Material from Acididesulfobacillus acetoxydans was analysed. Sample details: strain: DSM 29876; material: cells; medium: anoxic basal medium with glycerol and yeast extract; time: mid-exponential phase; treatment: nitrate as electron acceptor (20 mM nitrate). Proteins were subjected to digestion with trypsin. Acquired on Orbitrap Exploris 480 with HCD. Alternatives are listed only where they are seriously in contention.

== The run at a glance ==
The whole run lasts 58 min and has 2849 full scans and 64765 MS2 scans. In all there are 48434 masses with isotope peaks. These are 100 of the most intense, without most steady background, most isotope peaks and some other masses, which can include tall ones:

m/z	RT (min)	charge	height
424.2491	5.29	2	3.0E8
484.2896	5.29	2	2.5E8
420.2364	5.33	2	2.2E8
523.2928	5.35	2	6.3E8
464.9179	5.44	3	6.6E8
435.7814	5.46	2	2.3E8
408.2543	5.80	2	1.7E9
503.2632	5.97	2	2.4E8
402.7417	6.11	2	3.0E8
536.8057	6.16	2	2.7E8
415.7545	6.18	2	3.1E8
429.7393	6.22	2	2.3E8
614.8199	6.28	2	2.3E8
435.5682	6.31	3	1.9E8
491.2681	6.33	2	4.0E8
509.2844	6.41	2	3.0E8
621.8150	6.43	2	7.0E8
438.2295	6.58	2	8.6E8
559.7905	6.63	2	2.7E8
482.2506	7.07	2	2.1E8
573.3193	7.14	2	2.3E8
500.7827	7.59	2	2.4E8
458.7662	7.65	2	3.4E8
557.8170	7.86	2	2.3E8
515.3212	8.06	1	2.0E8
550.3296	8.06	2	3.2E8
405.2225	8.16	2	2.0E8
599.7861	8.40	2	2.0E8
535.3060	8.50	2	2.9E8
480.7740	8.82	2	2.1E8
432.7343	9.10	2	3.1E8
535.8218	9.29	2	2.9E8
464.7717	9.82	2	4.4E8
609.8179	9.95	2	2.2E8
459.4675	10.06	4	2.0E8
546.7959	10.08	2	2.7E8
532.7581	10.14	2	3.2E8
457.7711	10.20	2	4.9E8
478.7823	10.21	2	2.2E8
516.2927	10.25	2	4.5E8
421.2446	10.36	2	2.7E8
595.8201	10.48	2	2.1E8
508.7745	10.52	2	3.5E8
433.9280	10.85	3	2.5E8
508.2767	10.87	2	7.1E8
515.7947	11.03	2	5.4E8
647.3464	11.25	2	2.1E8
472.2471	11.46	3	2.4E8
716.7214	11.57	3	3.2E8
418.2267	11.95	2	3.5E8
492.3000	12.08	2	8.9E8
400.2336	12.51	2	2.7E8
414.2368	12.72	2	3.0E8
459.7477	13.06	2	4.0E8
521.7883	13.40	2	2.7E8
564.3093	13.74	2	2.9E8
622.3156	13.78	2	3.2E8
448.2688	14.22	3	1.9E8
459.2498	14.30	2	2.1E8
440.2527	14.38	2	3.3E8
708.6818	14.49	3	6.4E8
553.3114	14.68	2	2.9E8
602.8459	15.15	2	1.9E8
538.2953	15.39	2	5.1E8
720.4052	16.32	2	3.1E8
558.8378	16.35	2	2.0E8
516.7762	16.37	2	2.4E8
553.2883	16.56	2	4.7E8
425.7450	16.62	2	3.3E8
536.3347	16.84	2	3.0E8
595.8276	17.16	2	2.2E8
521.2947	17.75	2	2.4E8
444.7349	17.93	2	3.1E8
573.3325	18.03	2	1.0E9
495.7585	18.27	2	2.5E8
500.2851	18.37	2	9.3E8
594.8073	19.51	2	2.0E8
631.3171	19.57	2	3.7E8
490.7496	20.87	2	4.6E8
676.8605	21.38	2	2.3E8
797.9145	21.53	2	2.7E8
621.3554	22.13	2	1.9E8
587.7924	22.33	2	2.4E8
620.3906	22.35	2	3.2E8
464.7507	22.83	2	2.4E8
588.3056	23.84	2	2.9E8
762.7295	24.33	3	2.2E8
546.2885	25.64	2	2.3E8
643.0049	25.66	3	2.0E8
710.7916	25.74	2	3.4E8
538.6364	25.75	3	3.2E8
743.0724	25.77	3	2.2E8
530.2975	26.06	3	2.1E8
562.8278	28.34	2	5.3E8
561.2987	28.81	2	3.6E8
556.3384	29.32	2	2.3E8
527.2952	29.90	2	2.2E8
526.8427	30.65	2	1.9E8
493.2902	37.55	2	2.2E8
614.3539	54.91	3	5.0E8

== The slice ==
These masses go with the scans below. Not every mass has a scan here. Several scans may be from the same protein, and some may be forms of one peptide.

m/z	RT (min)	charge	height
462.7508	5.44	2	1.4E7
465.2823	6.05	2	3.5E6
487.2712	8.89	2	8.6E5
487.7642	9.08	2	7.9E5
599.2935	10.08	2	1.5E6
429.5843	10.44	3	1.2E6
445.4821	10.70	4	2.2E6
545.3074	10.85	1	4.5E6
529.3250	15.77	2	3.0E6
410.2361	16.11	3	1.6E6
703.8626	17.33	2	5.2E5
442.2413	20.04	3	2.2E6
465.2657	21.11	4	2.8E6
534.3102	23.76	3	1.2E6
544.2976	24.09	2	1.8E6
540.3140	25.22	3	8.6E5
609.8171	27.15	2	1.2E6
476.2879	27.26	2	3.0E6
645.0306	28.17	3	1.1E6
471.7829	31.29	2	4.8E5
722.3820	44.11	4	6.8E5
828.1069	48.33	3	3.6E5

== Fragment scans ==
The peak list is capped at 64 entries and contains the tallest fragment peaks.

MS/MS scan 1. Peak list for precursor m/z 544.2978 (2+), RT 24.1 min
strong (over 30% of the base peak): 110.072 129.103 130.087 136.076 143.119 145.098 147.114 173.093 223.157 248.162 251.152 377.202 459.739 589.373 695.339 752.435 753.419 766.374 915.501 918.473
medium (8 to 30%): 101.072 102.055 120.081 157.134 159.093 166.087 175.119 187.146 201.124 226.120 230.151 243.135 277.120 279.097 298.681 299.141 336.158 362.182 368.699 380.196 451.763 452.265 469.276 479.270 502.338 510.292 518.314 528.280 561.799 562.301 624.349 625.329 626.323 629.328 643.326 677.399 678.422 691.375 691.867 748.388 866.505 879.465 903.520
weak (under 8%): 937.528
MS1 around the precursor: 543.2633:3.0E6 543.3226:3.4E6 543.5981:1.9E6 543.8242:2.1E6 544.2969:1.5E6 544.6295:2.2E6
Call: TAYYSTLLR (prob. 99%)
Source protein: Pre-ATP-grasp domain protein (DEACI_0285, A0A8S0VYG1)
Peak identities: 136.076 (imm(Y)); 145.098 (a2+); 752.435 (y6+); 589.373 (y5+); 915.501 (y7+); 173.093 (b2+); 175.119 (y1+); 502.338 (y4+); 336.158 (b3+)
Further peaks fit a co-eluting peptide: HIEVTDALKDYVTK, 3+, precursor 544.63. Ions: 147.114 (y1+); 248.162 (y2+); 251.152 (b2+); 380.196 (b3+); 510.292 (y4+); 695.339 (b6+); 753.419 (y6+); 766.374 (b7+); 866.505 (y7+); 879.465 (b8+)

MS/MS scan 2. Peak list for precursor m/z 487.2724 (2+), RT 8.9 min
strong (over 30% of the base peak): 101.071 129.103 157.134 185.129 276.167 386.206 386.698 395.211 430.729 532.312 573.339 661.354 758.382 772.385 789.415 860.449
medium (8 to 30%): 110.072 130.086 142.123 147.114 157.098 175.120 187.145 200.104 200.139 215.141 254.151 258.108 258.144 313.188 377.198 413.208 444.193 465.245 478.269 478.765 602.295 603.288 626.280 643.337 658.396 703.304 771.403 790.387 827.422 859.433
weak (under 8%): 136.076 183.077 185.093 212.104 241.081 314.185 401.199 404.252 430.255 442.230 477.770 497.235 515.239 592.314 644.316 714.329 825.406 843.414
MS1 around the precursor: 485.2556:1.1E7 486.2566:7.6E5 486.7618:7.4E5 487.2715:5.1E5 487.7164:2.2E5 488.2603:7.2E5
Call: LAQEGAKEK (prob. 99%)
Source protein: Desulfoferrodoxin (DEACI_0924, A0A8S0WEM5)
Peak identities: 386.698 (y7-NH3++); 661.354 (y6+); 860.449 (y8+); 129.103 (y1-H2O+); 157.134 (a2+); 789.415 (y7+); 772.385 (y7-NH3+); 532.312 (y5+); 430.729 (y8++); 386.206 (y7-H2O++); 185.129 (b2+); 101.071 (imm(Q)); 395.211 (y7++); 147.114 (y1+); 643.337 (y6-H2O+); 771.403 (y7-H2O+); 313.188 (b3+); 478.269 (p-H2O++); 200.104 (AQ internal); 130.086 (y1-NH3+); 200.139 (AK internal); 827.422 (b8+); 258.108 (QE internal); 258.144 (y2-H2O+); 442.230 (b4+); 404.252 (y3+)

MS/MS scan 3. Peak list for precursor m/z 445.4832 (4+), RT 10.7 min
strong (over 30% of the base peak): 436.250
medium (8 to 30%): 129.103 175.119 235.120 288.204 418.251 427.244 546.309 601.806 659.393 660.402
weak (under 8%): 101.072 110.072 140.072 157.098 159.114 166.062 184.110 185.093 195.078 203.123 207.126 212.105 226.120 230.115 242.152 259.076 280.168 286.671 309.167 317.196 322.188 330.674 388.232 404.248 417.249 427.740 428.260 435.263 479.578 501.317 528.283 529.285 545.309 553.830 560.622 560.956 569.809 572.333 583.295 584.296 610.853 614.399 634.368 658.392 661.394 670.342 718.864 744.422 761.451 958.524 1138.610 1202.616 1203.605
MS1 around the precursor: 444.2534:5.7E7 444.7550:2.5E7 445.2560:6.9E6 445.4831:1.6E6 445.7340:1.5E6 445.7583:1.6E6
Call: VGSVPHPM(+15.99)EEKHFIR (prob. 99%)
Source protein: Desulfoferrodoxin (DEACI_0924, A0A8S0WEM5)
Peak identities: 601.806 (y9++); 175.119 (y1+); 418.251 (y3-NH3+); 129.103 (a2+); 288.204 (y2+); 718.864 (y11++); 479.578 (y11+++); 569.809 (y9-CH4SO++); 572.333 (y4+); 286.671 (y4++); 1202.616 (y9+); 670.342 (y10++); 110.072 (imm(H)); 226.120 (b3-H2O+); 1138.610 (y9-CH4SO+); 560.956 (y14+++ isotope); 157.098 (b2+); 560.622 (y14+++); 958.524 (y7+)

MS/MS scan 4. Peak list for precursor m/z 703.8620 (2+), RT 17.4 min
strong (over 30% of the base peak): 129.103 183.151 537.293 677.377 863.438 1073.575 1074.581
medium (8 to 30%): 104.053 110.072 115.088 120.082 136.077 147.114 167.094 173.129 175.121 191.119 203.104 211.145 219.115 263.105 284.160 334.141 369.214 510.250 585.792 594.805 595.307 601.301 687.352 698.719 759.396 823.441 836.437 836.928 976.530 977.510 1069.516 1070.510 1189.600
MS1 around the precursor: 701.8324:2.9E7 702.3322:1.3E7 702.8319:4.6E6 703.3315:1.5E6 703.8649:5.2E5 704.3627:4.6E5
Call: AFDPIGEPNYRK (prob. 99%)
Source protein: UDP-glucose 6-dehydrogenase (DEACI_2094, A0A8S0WR88)
Peak identities: 863.438 (y7+); 537.293 (y9++); 677.377 (y5+); 1074.581 (y9+ isotope); 1073.575 (y9+); 129.103 (y1-H2O+); 183.151 (PI-CO internal); 191.119 (a2+); 334.141 (b3+); 219.115 (b2+); 211.145 (PI internal); 120.082 (imm(F)); 976.530 (y8+); 263.105 (FD internal); 594.805 (y10++); 147.114 (y1+); 136.077 (imm(Y)); 601.301 (b6+); 585.792 (y10-H2O++)

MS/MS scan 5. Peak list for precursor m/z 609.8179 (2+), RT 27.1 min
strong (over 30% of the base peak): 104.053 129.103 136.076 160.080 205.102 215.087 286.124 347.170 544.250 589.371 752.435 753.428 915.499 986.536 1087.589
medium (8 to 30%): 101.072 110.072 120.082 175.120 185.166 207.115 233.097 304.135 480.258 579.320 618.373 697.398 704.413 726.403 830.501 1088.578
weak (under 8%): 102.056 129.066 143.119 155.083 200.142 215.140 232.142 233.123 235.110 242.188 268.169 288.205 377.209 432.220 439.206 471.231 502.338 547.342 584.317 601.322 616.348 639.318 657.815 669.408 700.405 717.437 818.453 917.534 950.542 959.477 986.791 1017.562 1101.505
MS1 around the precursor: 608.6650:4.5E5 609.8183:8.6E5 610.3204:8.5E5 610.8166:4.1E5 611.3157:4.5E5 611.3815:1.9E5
Against scan 1, the neutral mass is about 131.04 Da heavier. Shared peaks include that scan's y1+, y4+, y5+, y6+ and y7+. Shifted by that mass: that scan's b2+ to 304.135 (b3+ here).
Call: MTAYYSTLLR (prob. 99%)
Source protein: Pre-ATP-grasp domain protein (DEACI_0285, A0A8S0VYG1)
Peak identities: 752.435 (y6+); 986.536 (y8+); 915.499 (y7+); 589.371 (y5+); 286.124 (b3-H2O+); 215.087 (b2-H2O+); 136.076 (imm(Y)); 1087.589 (y9+); 104.053 (imm(M)); 205.102 (a2+); 175.120 (y1+); 233.097 (b2+); 207.115 (AY-CO internal); 304.135 (b3+); 288.205 (y2+); 502.338 (y4+); 235.110 (AY internal); 215.140 (TL internal)

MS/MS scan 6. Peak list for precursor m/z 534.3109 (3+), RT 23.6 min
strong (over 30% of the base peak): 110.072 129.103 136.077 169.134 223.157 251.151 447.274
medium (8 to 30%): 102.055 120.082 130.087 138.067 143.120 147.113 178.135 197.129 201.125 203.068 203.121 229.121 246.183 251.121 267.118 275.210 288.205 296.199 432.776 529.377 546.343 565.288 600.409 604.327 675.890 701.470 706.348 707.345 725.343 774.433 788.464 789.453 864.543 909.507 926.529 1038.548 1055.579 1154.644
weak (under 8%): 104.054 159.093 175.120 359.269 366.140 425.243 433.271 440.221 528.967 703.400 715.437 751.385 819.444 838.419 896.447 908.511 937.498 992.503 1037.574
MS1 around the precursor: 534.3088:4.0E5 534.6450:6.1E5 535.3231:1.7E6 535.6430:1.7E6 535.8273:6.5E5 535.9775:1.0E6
Call: HIPVVEQT(-18.01)DAGLLVK (prob. 85%); else anything else (prob. 15%)
Source protein: Desulfoferrodoxin (DEACI_0924, A0A8S0WEM5)
Peak identities: 223.157 (a2+); 251.151 (b2+); 447.274 (b4+); 110.072 (imm(H)); 169.134 (PV-CO internal); 129.103 (y1-H2O+); 197.129 (PV internal); 102.055 (imm(E)); 147.113 (y1+); 909.507 (y9-NH3+); 600.409 (y6+); 546.343 (b5+); 201.125 (VE-CO internal); 1038.548 (y10-NH3+); 675.890 (y13++); 1154.644 (y11+); 130.087 (y1-NH3+); 1055.579 (y10+); 296.199 (PVV internal); 229.121 (VE internal); 529.377 (y5+); 565.288 (b11++); 926.529 (y9+); 246.183 (y2+); 715.437 (y7+); 359.269 (y3+); 908.511 (y9-H2O+); 1037.574 (y10-H2O+); 425.243 (PVVE internal)

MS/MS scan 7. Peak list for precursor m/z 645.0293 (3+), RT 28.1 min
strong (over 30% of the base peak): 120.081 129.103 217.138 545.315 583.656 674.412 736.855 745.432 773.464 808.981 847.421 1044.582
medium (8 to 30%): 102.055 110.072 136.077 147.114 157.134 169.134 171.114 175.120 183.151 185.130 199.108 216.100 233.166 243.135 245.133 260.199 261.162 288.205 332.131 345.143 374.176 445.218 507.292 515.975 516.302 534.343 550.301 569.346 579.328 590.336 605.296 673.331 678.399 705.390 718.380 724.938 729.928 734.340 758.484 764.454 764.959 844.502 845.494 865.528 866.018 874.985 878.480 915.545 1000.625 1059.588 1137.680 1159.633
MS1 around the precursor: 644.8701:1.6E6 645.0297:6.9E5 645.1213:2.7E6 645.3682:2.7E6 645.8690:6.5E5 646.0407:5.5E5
Call: LAPLEHIQSTATHFVLR (prob. 90%)
Source protein: AsnC protein (DEACI_1966, A0A8S0WGX5)
Peak identities: 583.656 (y15+++); 120.081 (imm(F)); 874.985 (y15++); 157.134 (a2+); 110.072 (imm(H)); 705.390 (y12++); 102.055 (imm(E)); 1159.633 (y10+); 175.120 (y1+); 185.130 (b2+); 534.343 (y4+); 288.205 (y2+)
Further peaks fit a co-eluting peptide: IMEAVSIPVMAK, 2+, precursor 644.86. Ions: 147.114 (y1+); 245.133 (b2+); 374.176 (b3+); 445.218 (b4+); 545.315 (y5+); 745.432 (y7+); 844.502 (y8+); 915.545 (y9+); 1044.582 (y10+)

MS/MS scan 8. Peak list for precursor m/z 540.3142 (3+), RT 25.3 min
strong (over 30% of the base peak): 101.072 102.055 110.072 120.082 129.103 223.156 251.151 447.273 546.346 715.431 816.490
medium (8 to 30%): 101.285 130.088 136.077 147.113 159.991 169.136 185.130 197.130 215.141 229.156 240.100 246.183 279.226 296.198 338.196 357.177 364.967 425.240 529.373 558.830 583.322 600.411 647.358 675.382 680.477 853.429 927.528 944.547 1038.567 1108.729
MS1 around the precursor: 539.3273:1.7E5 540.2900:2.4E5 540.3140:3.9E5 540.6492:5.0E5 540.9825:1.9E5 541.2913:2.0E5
Relative to scan 6, this peptide measures about 18.01 Da heavier. Recurring here: that scan's b2+, b4+, b5+, y1+, y2+, y5+, y6+ and y7+. Shifted by that mass: scan 6's y9+ to 944.547.
Call: HIPVVEQTDAGLLVK (prob. 99%)
Source protein: Desulfoferrodoxin (DEACI_0924, A0A8S0WEM5)
Peak identities: 251.151 (b2+); 447.273 (b4+); 223.156 (a2+); 129.103 (y1-H2O+); 110.072 (imm(H)); 546.346 (b5+); 102.055 (imm(E)); 715.431 (y7+); 101.072 (imm(Q)); 816.490 (y8+); 147.113 (y1+); 529.373 (y5+); 675.382 (b6+); 600.411 (y6+); 246.183 (y2+); 927.528 (y9-NH3+); 944.547 (y9+); 357.177 (VEQ internal); 130.088 (y1-NH3+); 197.130 (PV internal); 296.198 (PVV internal); 338.196 (b6++); 229.156 (y2-NH3+); 425.240 (PVVE internal); 169.136 (PV-CO internal)

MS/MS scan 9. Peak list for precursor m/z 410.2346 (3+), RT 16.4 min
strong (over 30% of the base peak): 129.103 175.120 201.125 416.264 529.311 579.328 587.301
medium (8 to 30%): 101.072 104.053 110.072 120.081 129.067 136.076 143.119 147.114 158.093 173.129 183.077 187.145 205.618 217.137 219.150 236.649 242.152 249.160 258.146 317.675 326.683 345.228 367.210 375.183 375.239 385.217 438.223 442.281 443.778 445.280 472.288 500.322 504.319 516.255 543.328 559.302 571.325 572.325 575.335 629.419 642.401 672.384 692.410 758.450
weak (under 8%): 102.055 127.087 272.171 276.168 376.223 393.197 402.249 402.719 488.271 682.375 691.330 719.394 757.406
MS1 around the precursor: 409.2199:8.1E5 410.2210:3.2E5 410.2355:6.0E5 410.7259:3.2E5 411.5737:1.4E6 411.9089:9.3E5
Call: RVEMALGPVTR (prob. 99%)
Source protein: ATP phosphoribosyltransferase regulatory subunit (hisZ, A0A8S0VXX7)
Peak identities: 175.120 (y1+); 587.301 (b5+); 529.311 (y5+); 236.649 (y4++); 472.288 (y4+); 559.302 (a5+); 385.217 (b3+); 375.239 (y3+); 367.210 (b3-H2O+); 158.093 (y1-NH3+); 516.255 (b4+); 104.053 (imm(M)); 642.401 (y6+); 682.375 (b6-H2O+); 276.168 (y2+); 102.055 (imm(E)); 757.406 (b7+)
Further peaks fit a co-eluting peptide: GAIYAGIR, 2+, precursor 410.74. Ions: 129.067 (b2+); 242.152 (b3+); 345.228 (y3+); 416.264 (y4+); 579.328 (y5+); 692.410 (y6+)

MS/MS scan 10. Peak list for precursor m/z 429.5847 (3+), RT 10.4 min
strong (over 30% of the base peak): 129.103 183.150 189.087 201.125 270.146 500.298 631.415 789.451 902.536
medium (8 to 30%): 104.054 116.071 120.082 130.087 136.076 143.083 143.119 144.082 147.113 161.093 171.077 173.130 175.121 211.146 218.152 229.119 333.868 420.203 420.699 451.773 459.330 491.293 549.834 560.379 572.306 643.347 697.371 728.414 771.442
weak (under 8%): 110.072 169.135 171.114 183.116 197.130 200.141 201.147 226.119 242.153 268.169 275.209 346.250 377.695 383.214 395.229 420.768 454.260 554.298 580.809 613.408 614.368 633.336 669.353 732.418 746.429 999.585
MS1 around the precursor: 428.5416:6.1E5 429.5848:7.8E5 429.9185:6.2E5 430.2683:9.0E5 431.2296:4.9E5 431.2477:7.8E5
Call: STVPIGTGDKIAK (prob. 99%)
Source protein: UDP-glucose 6-dehydrogenase (DEACI_2094, A0A8S0WR88)
Peak identities: 789.451 (y8+); 500.298 (y10++); 183.150 (PI-CO internal); 201.125 (y2-NH3+); 129.103 (y1-H2O+); 189.087 (b2+); 902.536 (y9+); 270.146 (b3-H2O+); 161.093 (a2+); 147.113 (y1+); 333.868 (y10+++); 171.077 (b2-H2O+); 211.146 (PI internal); 130.087 (y1-NH3+); 459.330 (y4+); 491.293 (y10-H2O++); 771.442 (y8-H2O+); 451.773 (y9++); 549.834 (y11++); 218.152 (y2+); 143.119 (IG-CO internal); 200.141 (y2-H2O+); 197.130 (VP internal); 732.418 (y7+); 999.585 (y10+); 171.114 (IG internal); 268.169 (PIG internal); 395.229 (y8++); 169.135 (VP-CO internal)

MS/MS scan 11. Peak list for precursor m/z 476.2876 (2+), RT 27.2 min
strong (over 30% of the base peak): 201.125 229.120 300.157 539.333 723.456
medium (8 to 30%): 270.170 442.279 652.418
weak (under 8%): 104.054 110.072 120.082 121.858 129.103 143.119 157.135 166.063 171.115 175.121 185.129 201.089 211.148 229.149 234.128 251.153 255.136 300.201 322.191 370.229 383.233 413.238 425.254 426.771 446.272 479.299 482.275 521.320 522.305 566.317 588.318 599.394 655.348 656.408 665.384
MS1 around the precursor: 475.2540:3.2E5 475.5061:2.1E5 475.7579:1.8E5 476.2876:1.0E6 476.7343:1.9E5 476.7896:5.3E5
Call: DLALPPGLR (prob. 99%)
Source protein: ATP phosphoribosyltransferase regulatory subunit (hisZ, A0A8S0VXX7)
Peak identities: 539.333 (y5+); 229.120 (b2+); 300.157 (b3+); 201.125 (a2+); 723.456 (y7+); 652.418 (y6+); 270.170 (y5++); 442.279 (y4+); 522.305 (y5-NH3+); 175.121 (y1+); 157.135 (LA-CO internal); 425.254 (y4-NH3+); 413.238 (b4+); 185.129 (LA internal); 143.119 (GL-CO internal); 171.115 (GL internal)

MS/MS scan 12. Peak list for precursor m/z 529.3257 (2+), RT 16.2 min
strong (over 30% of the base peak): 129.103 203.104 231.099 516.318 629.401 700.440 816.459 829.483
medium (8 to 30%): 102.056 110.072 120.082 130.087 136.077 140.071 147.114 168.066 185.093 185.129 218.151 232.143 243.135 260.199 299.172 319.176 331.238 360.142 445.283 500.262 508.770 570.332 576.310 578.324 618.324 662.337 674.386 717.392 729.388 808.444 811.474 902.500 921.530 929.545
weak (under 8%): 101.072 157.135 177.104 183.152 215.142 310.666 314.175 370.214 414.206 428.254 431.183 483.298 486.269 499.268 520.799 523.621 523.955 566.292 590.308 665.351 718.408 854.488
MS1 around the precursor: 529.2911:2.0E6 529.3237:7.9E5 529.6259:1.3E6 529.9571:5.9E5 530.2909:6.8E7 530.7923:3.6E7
Call: KLVVSLADGR (prob. 90%)
Source protein: Peptidase S1C (DEACI_0399, A0A8S0WE20)
Peak identities: 816.459 (y8+); 717.392 (y7+); 618.324 (y6+); 929.545 (y9+); 232.143 (y2+)
Further peaks fit a co-eluting peptide: TEEAIANLAK, 2+, precursor 530.29. Ions: 147.114 (y1+); 218.151 (y2+); 231.099 (b2+); 331.238 (y3+); 360.142 (b3+); 431.183 (b4+); 516.318 (y5+); 629.401 (y6+); 700.440 (y7+); 829.483 (y8+)

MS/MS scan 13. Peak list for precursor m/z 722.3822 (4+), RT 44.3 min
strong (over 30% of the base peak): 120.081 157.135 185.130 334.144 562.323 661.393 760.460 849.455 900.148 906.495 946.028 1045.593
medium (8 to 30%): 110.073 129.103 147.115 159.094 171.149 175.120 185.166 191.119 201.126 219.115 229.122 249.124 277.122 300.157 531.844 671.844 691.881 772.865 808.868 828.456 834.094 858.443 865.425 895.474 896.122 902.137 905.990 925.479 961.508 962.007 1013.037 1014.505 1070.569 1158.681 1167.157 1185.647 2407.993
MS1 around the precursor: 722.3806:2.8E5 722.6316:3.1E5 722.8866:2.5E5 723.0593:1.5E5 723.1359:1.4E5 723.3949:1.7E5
Call: none found

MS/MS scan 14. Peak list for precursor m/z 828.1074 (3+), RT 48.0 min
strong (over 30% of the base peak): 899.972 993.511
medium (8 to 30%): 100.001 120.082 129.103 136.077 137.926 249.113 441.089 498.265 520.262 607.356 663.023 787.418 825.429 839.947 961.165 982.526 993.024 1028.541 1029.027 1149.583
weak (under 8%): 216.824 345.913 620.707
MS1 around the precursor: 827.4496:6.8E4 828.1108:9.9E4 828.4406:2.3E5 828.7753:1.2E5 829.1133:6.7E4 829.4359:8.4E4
Call: IAGGQAWPEFPDLAEEVREVLR (prob. 60%); else anything else (prob. 40%)
Source protein: Pre-ATP-grasp domain protein (DEACI_0285, A0A8S0VYG1), if the peptide is right
Peak identities: 899.972 (y15++); 993.024 (y16++); 120.082 (imm(F)); 1149.583 (y20++); 1028.541 (y17++); 607.356 (y10++); 498.265 (b6+)

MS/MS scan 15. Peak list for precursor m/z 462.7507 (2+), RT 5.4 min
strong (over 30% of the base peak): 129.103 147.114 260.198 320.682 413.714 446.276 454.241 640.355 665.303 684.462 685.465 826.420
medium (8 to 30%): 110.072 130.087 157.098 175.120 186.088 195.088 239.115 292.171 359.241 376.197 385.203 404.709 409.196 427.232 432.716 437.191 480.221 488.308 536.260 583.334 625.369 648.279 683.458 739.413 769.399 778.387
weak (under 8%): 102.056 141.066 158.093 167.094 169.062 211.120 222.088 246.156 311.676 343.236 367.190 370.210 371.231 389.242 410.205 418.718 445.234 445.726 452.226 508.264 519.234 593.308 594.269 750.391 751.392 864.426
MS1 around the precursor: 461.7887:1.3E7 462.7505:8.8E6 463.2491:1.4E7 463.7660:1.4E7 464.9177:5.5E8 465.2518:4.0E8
Call: ANNHVEIK (prob. 99%)
Source protein: 4Fe-4S ferredoxin-type iron-sulfur binding domain profile (DEACI_0620, A0A8S0WLE8)
Peak identities: 147.114 (y1+); 665.303 (b6+); 129.103 (y1-H2O+); 260.198 (y2+); 454.241 (p-NH3++); 130.087 (y1-NH3+); 536.260 (b5+); 186.088 (b2+); 739.413 (y6+); 625.369 (y5+); 437.191 (b4+); 110.072 (imm(H)); 427.232 (y7++); 488.308 (y4+); 648.279 (b6-NH3+); 480.221 (NHVE internal); 409.196 (a4+); 778.387 (b7+); 418.718 (y7-NH3++); 370.210 (y6++); 371.231 (y3-H2O+); 102.056 (imm(E)); 169.062 (b2-NH3+); 389.242 (y3+); 508.264 (a5+); 519.234 (b5-NH3+); 158.093 (a2+); 750.391 (a7+)

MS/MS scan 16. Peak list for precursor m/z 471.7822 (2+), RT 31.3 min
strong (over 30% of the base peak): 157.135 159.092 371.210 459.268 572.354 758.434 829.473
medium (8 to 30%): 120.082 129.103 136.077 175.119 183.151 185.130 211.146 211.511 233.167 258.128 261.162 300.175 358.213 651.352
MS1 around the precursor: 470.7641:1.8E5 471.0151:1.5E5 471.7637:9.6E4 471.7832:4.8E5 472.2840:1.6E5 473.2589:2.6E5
Call: IAWLNLGR (prob. 99%)
Source protein: UDP-glucose 6-dehydrogenase (DEACI_2094, A0A8S0WR88)
Peak identities: 758.434 (y6+); 572.354 (y5+); 159.092 (imm(W)); 829.473 (y7+); 459.268 (y4+); 371.210 (b3+); 157.135 (a2+); 185.130 (b2+); 175.119 (y1+)

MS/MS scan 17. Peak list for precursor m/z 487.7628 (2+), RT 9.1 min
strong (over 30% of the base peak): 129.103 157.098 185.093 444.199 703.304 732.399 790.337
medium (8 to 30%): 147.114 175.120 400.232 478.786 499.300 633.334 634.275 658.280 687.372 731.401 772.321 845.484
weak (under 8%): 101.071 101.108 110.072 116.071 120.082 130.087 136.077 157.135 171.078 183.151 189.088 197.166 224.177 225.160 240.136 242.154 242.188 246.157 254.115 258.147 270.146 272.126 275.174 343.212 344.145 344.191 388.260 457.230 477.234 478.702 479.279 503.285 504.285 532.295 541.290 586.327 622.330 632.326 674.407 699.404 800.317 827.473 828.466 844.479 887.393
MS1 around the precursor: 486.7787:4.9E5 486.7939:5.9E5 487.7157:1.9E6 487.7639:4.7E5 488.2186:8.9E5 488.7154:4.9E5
Compared with scan 10, this peptide measures about 312.22 Da lighter. Recurring here: scan 10's b2+ and y1+. Shifted by that mass, divided by the ion's charge: scan 10's y8+ to 477.234 (y5+ here), y10+ to 687.372 (y7+ here), y10++ to 344.191 (y7++ here).
Call: STVPIGTGDK (prob. 90%)
Source protein: UDP-glucose 6-dehydrogenase (DEACI_2094, A0A8S0WR88)
Peak identities: 129.103 (y1-H2O+); 687.372 (y7+); 147.114 (y1+); 130.087 (y1-NH3+); 189.088 (b2+); 344.191 (y7++); 477.234 (y5+); 270.146 (b3-H2O+); 101.108 (imm(K)); 171.078 (b2-H2O+)
Further peaks fit a co-eluting peptide: KLVEDLQK, 2+, precursor 486.79. Ions: 242.188 (b2+); 275.174 (y2+); 388.260 (y3+); 503.285 (y4+); 632.326 (y5+); 731.401 (y6+); 844.479 (y7+)

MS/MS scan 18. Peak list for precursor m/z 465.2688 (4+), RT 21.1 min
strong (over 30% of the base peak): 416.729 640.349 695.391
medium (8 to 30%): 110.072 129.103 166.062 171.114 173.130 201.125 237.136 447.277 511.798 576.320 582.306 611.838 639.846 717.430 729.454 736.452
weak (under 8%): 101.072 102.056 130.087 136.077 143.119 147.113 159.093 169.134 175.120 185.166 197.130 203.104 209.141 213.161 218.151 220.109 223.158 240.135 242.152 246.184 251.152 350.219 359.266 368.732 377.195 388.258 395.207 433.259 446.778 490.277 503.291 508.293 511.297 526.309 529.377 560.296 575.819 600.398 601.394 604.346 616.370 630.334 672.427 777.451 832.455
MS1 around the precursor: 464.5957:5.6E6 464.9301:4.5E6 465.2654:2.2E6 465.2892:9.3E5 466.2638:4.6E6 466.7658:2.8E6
Call: no confident match

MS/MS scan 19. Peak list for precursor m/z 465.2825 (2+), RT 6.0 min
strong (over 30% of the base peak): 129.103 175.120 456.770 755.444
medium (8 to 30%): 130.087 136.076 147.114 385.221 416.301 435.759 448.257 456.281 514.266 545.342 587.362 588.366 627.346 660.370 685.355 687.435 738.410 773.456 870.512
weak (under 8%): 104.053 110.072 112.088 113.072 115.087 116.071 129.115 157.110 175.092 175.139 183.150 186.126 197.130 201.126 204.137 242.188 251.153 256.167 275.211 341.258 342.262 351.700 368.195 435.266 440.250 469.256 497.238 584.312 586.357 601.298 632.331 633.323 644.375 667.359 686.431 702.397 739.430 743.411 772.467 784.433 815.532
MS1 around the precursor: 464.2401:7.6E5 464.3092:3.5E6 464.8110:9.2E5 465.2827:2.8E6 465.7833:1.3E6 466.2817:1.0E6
Call: RIDELKR (prob. 99%)
Source protein: Uncharacterized protein (DEACI_1936, A0A8S0Y2X2)
Peak identities: 456.770 (p-NH3++); 175.120 (y1+); 755.444 (b6+); 545.342 (y4+); 385.221 (b3+); 773.456 (y6+); 514.266 (b4+); 627.346 (b5+); 456.281 (p-H2O++); 660.370 (y5+); 416.301 (y3+); 112.088 (imm(R-NH3)); 157.110 (y1-H2O+); 368.195 (b3-NH3+); 497.238 (b4-NH3+); 242.188 (LK internal); 129.115 (a1+)

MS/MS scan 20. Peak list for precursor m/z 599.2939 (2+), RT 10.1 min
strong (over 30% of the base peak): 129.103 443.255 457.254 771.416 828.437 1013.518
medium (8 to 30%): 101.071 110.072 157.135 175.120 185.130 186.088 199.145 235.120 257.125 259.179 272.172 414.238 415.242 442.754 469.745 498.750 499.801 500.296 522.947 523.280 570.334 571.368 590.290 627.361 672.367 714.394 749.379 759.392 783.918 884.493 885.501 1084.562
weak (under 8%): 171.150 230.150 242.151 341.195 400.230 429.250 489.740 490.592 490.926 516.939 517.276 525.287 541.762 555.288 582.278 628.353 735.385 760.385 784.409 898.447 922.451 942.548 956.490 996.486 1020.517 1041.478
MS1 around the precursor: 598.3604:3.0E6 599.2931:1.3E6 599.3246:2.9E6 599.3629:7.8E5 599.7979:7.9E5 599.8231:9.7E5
Call: GSNYSFGRGPR (prob. 60%); else anything else (prob. 40%)
Source protein: Peptidase S1C (DEACI_0399, A0A8S0WE20), if the peptide is right
Peak identities: 590.290 (p-H2O++); 759.392 (y7-NH3+); 272.172 (y2+); 175.120 (y1+); 672.367 (y6-NH3+); 525.287 (y5-NH3+); 922.451 (y8-NH3+)
Further peaks fit a co-eluting peptide: LAGQGGSGLGGAPR, 2+, precursor 599.32. Ions: 185.130 (b2+); 242.151 (b3+); 400.230 (y4+); 457.254 (y5+); 570.334 (y6+); 627.361 (y7+); 714.394 (y8+); 771.416 (y9+); 828.437 (y10+); 956.490 (y11+); 1013.518 (y12+)

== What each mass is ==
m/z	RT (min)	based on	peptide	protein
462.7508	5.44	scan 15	ANNHVEIK	4Fe-4S ferredoxin-type iron-sulfur binding domain profile (A0A8S0WLE8)
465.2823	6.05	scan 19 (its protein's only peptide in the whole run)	RIDELKR	Uncharacterized protein (A0A8S0Y2X2) (rests on one peptide)
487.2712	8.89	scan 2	LAQEGAKEK	Desulfoferrodoxin (A0A8S0WEM5)
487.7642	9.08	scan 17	STVPIGTGDK	UDP-glucose 6-dehydrogenase (A0A8S0WR88)
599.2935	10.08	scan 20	GSNYSFGRGPR (uncertain)	Peptidase S1C (A0A8S0WE20), if the peptide is right
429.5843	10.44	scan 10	STVPIGTGDKIAK	UDP-glucose 6-dehydrogenase (A0A8S0WR88)
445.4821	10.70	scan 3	VGSVPHPM(+15.99)EEKHFIR	Desulfoferrodoxin (A0A8S0WEM5)
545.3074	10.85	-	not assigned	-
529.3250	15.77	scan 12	KLVVSLADGR	Peptidase S1C (A0A8S0WE20)
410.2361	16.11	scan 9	RVEMALGPVTR	hisZ
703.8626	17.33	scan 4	AFDPIGEPNYRK	UDP-glucose 6-dehydrogenase (A0A8S0WR88)
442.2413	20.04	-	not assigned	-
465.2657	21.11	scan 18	not assigned	-
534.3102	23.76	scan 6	HIPVVEQT(-18.01)DAGLLVK	Desulfoferrodoxin (A0A8S0WEM5)
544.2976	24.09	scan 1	TAYYSTLLR	Pre-ATP-grasp domain protein (A0A8S0VYG1)
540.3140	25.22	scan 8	HIPVVEQTDAGLLVK	Desulfoferrodoxin (A0A8S0WEM5)
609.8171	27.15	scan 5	MTAYYSTLLR	Pre-ATP-grasp domain protein (A0A8S0VYG1)
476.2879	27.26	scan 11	DLALPPGLR	hisZ
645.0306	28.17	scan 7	LAPLEHIQSTATHFVLR	AsnC protein (A0A8S0WGX5)
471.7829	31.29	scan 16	IAWLNLGR	UDP-glucose 6-dehydrogenase (A0A8S0WR88)
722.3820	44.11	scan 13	not assigned	-
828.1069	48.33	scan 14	IAGGQAWPEFPDLAEEVREVLR (uncertain)	Pre-ATP-grasp domain protein (A0A8S0VYG1), if the peptide is right

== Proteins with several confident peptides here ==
- Scans 1 and 5: 2 peptides of Pre-ATP-grasp domain protein (DEACI_0285, A0A8S0VYG1). These scans cover residues 1-10 of its 262 residues. Scan 14 may belong here too.
- Scans 2, 3, 6 and 8: 3 peptides of Desulfoferrodoxin (DEACI_0924, A0A8S0WEM5). These scans cover residues 40-78 of its 126 residues.
- Scans 4, 10, 16 and 17: 4 peptides of UDP-glucose 6-dehydrogenase (DEACI_2094, A0A8S0WR88). These scans cover residues 36-43, 118-130 and 345-356 of its 461 residues.
- Scans 9 and 11: 2 peptides of ATP phosphoribosyltransferase regulatory subunit (hisZ, A0A8S0VXX7). These scans cover residues 171-179 and 354-364 of its 382 residues.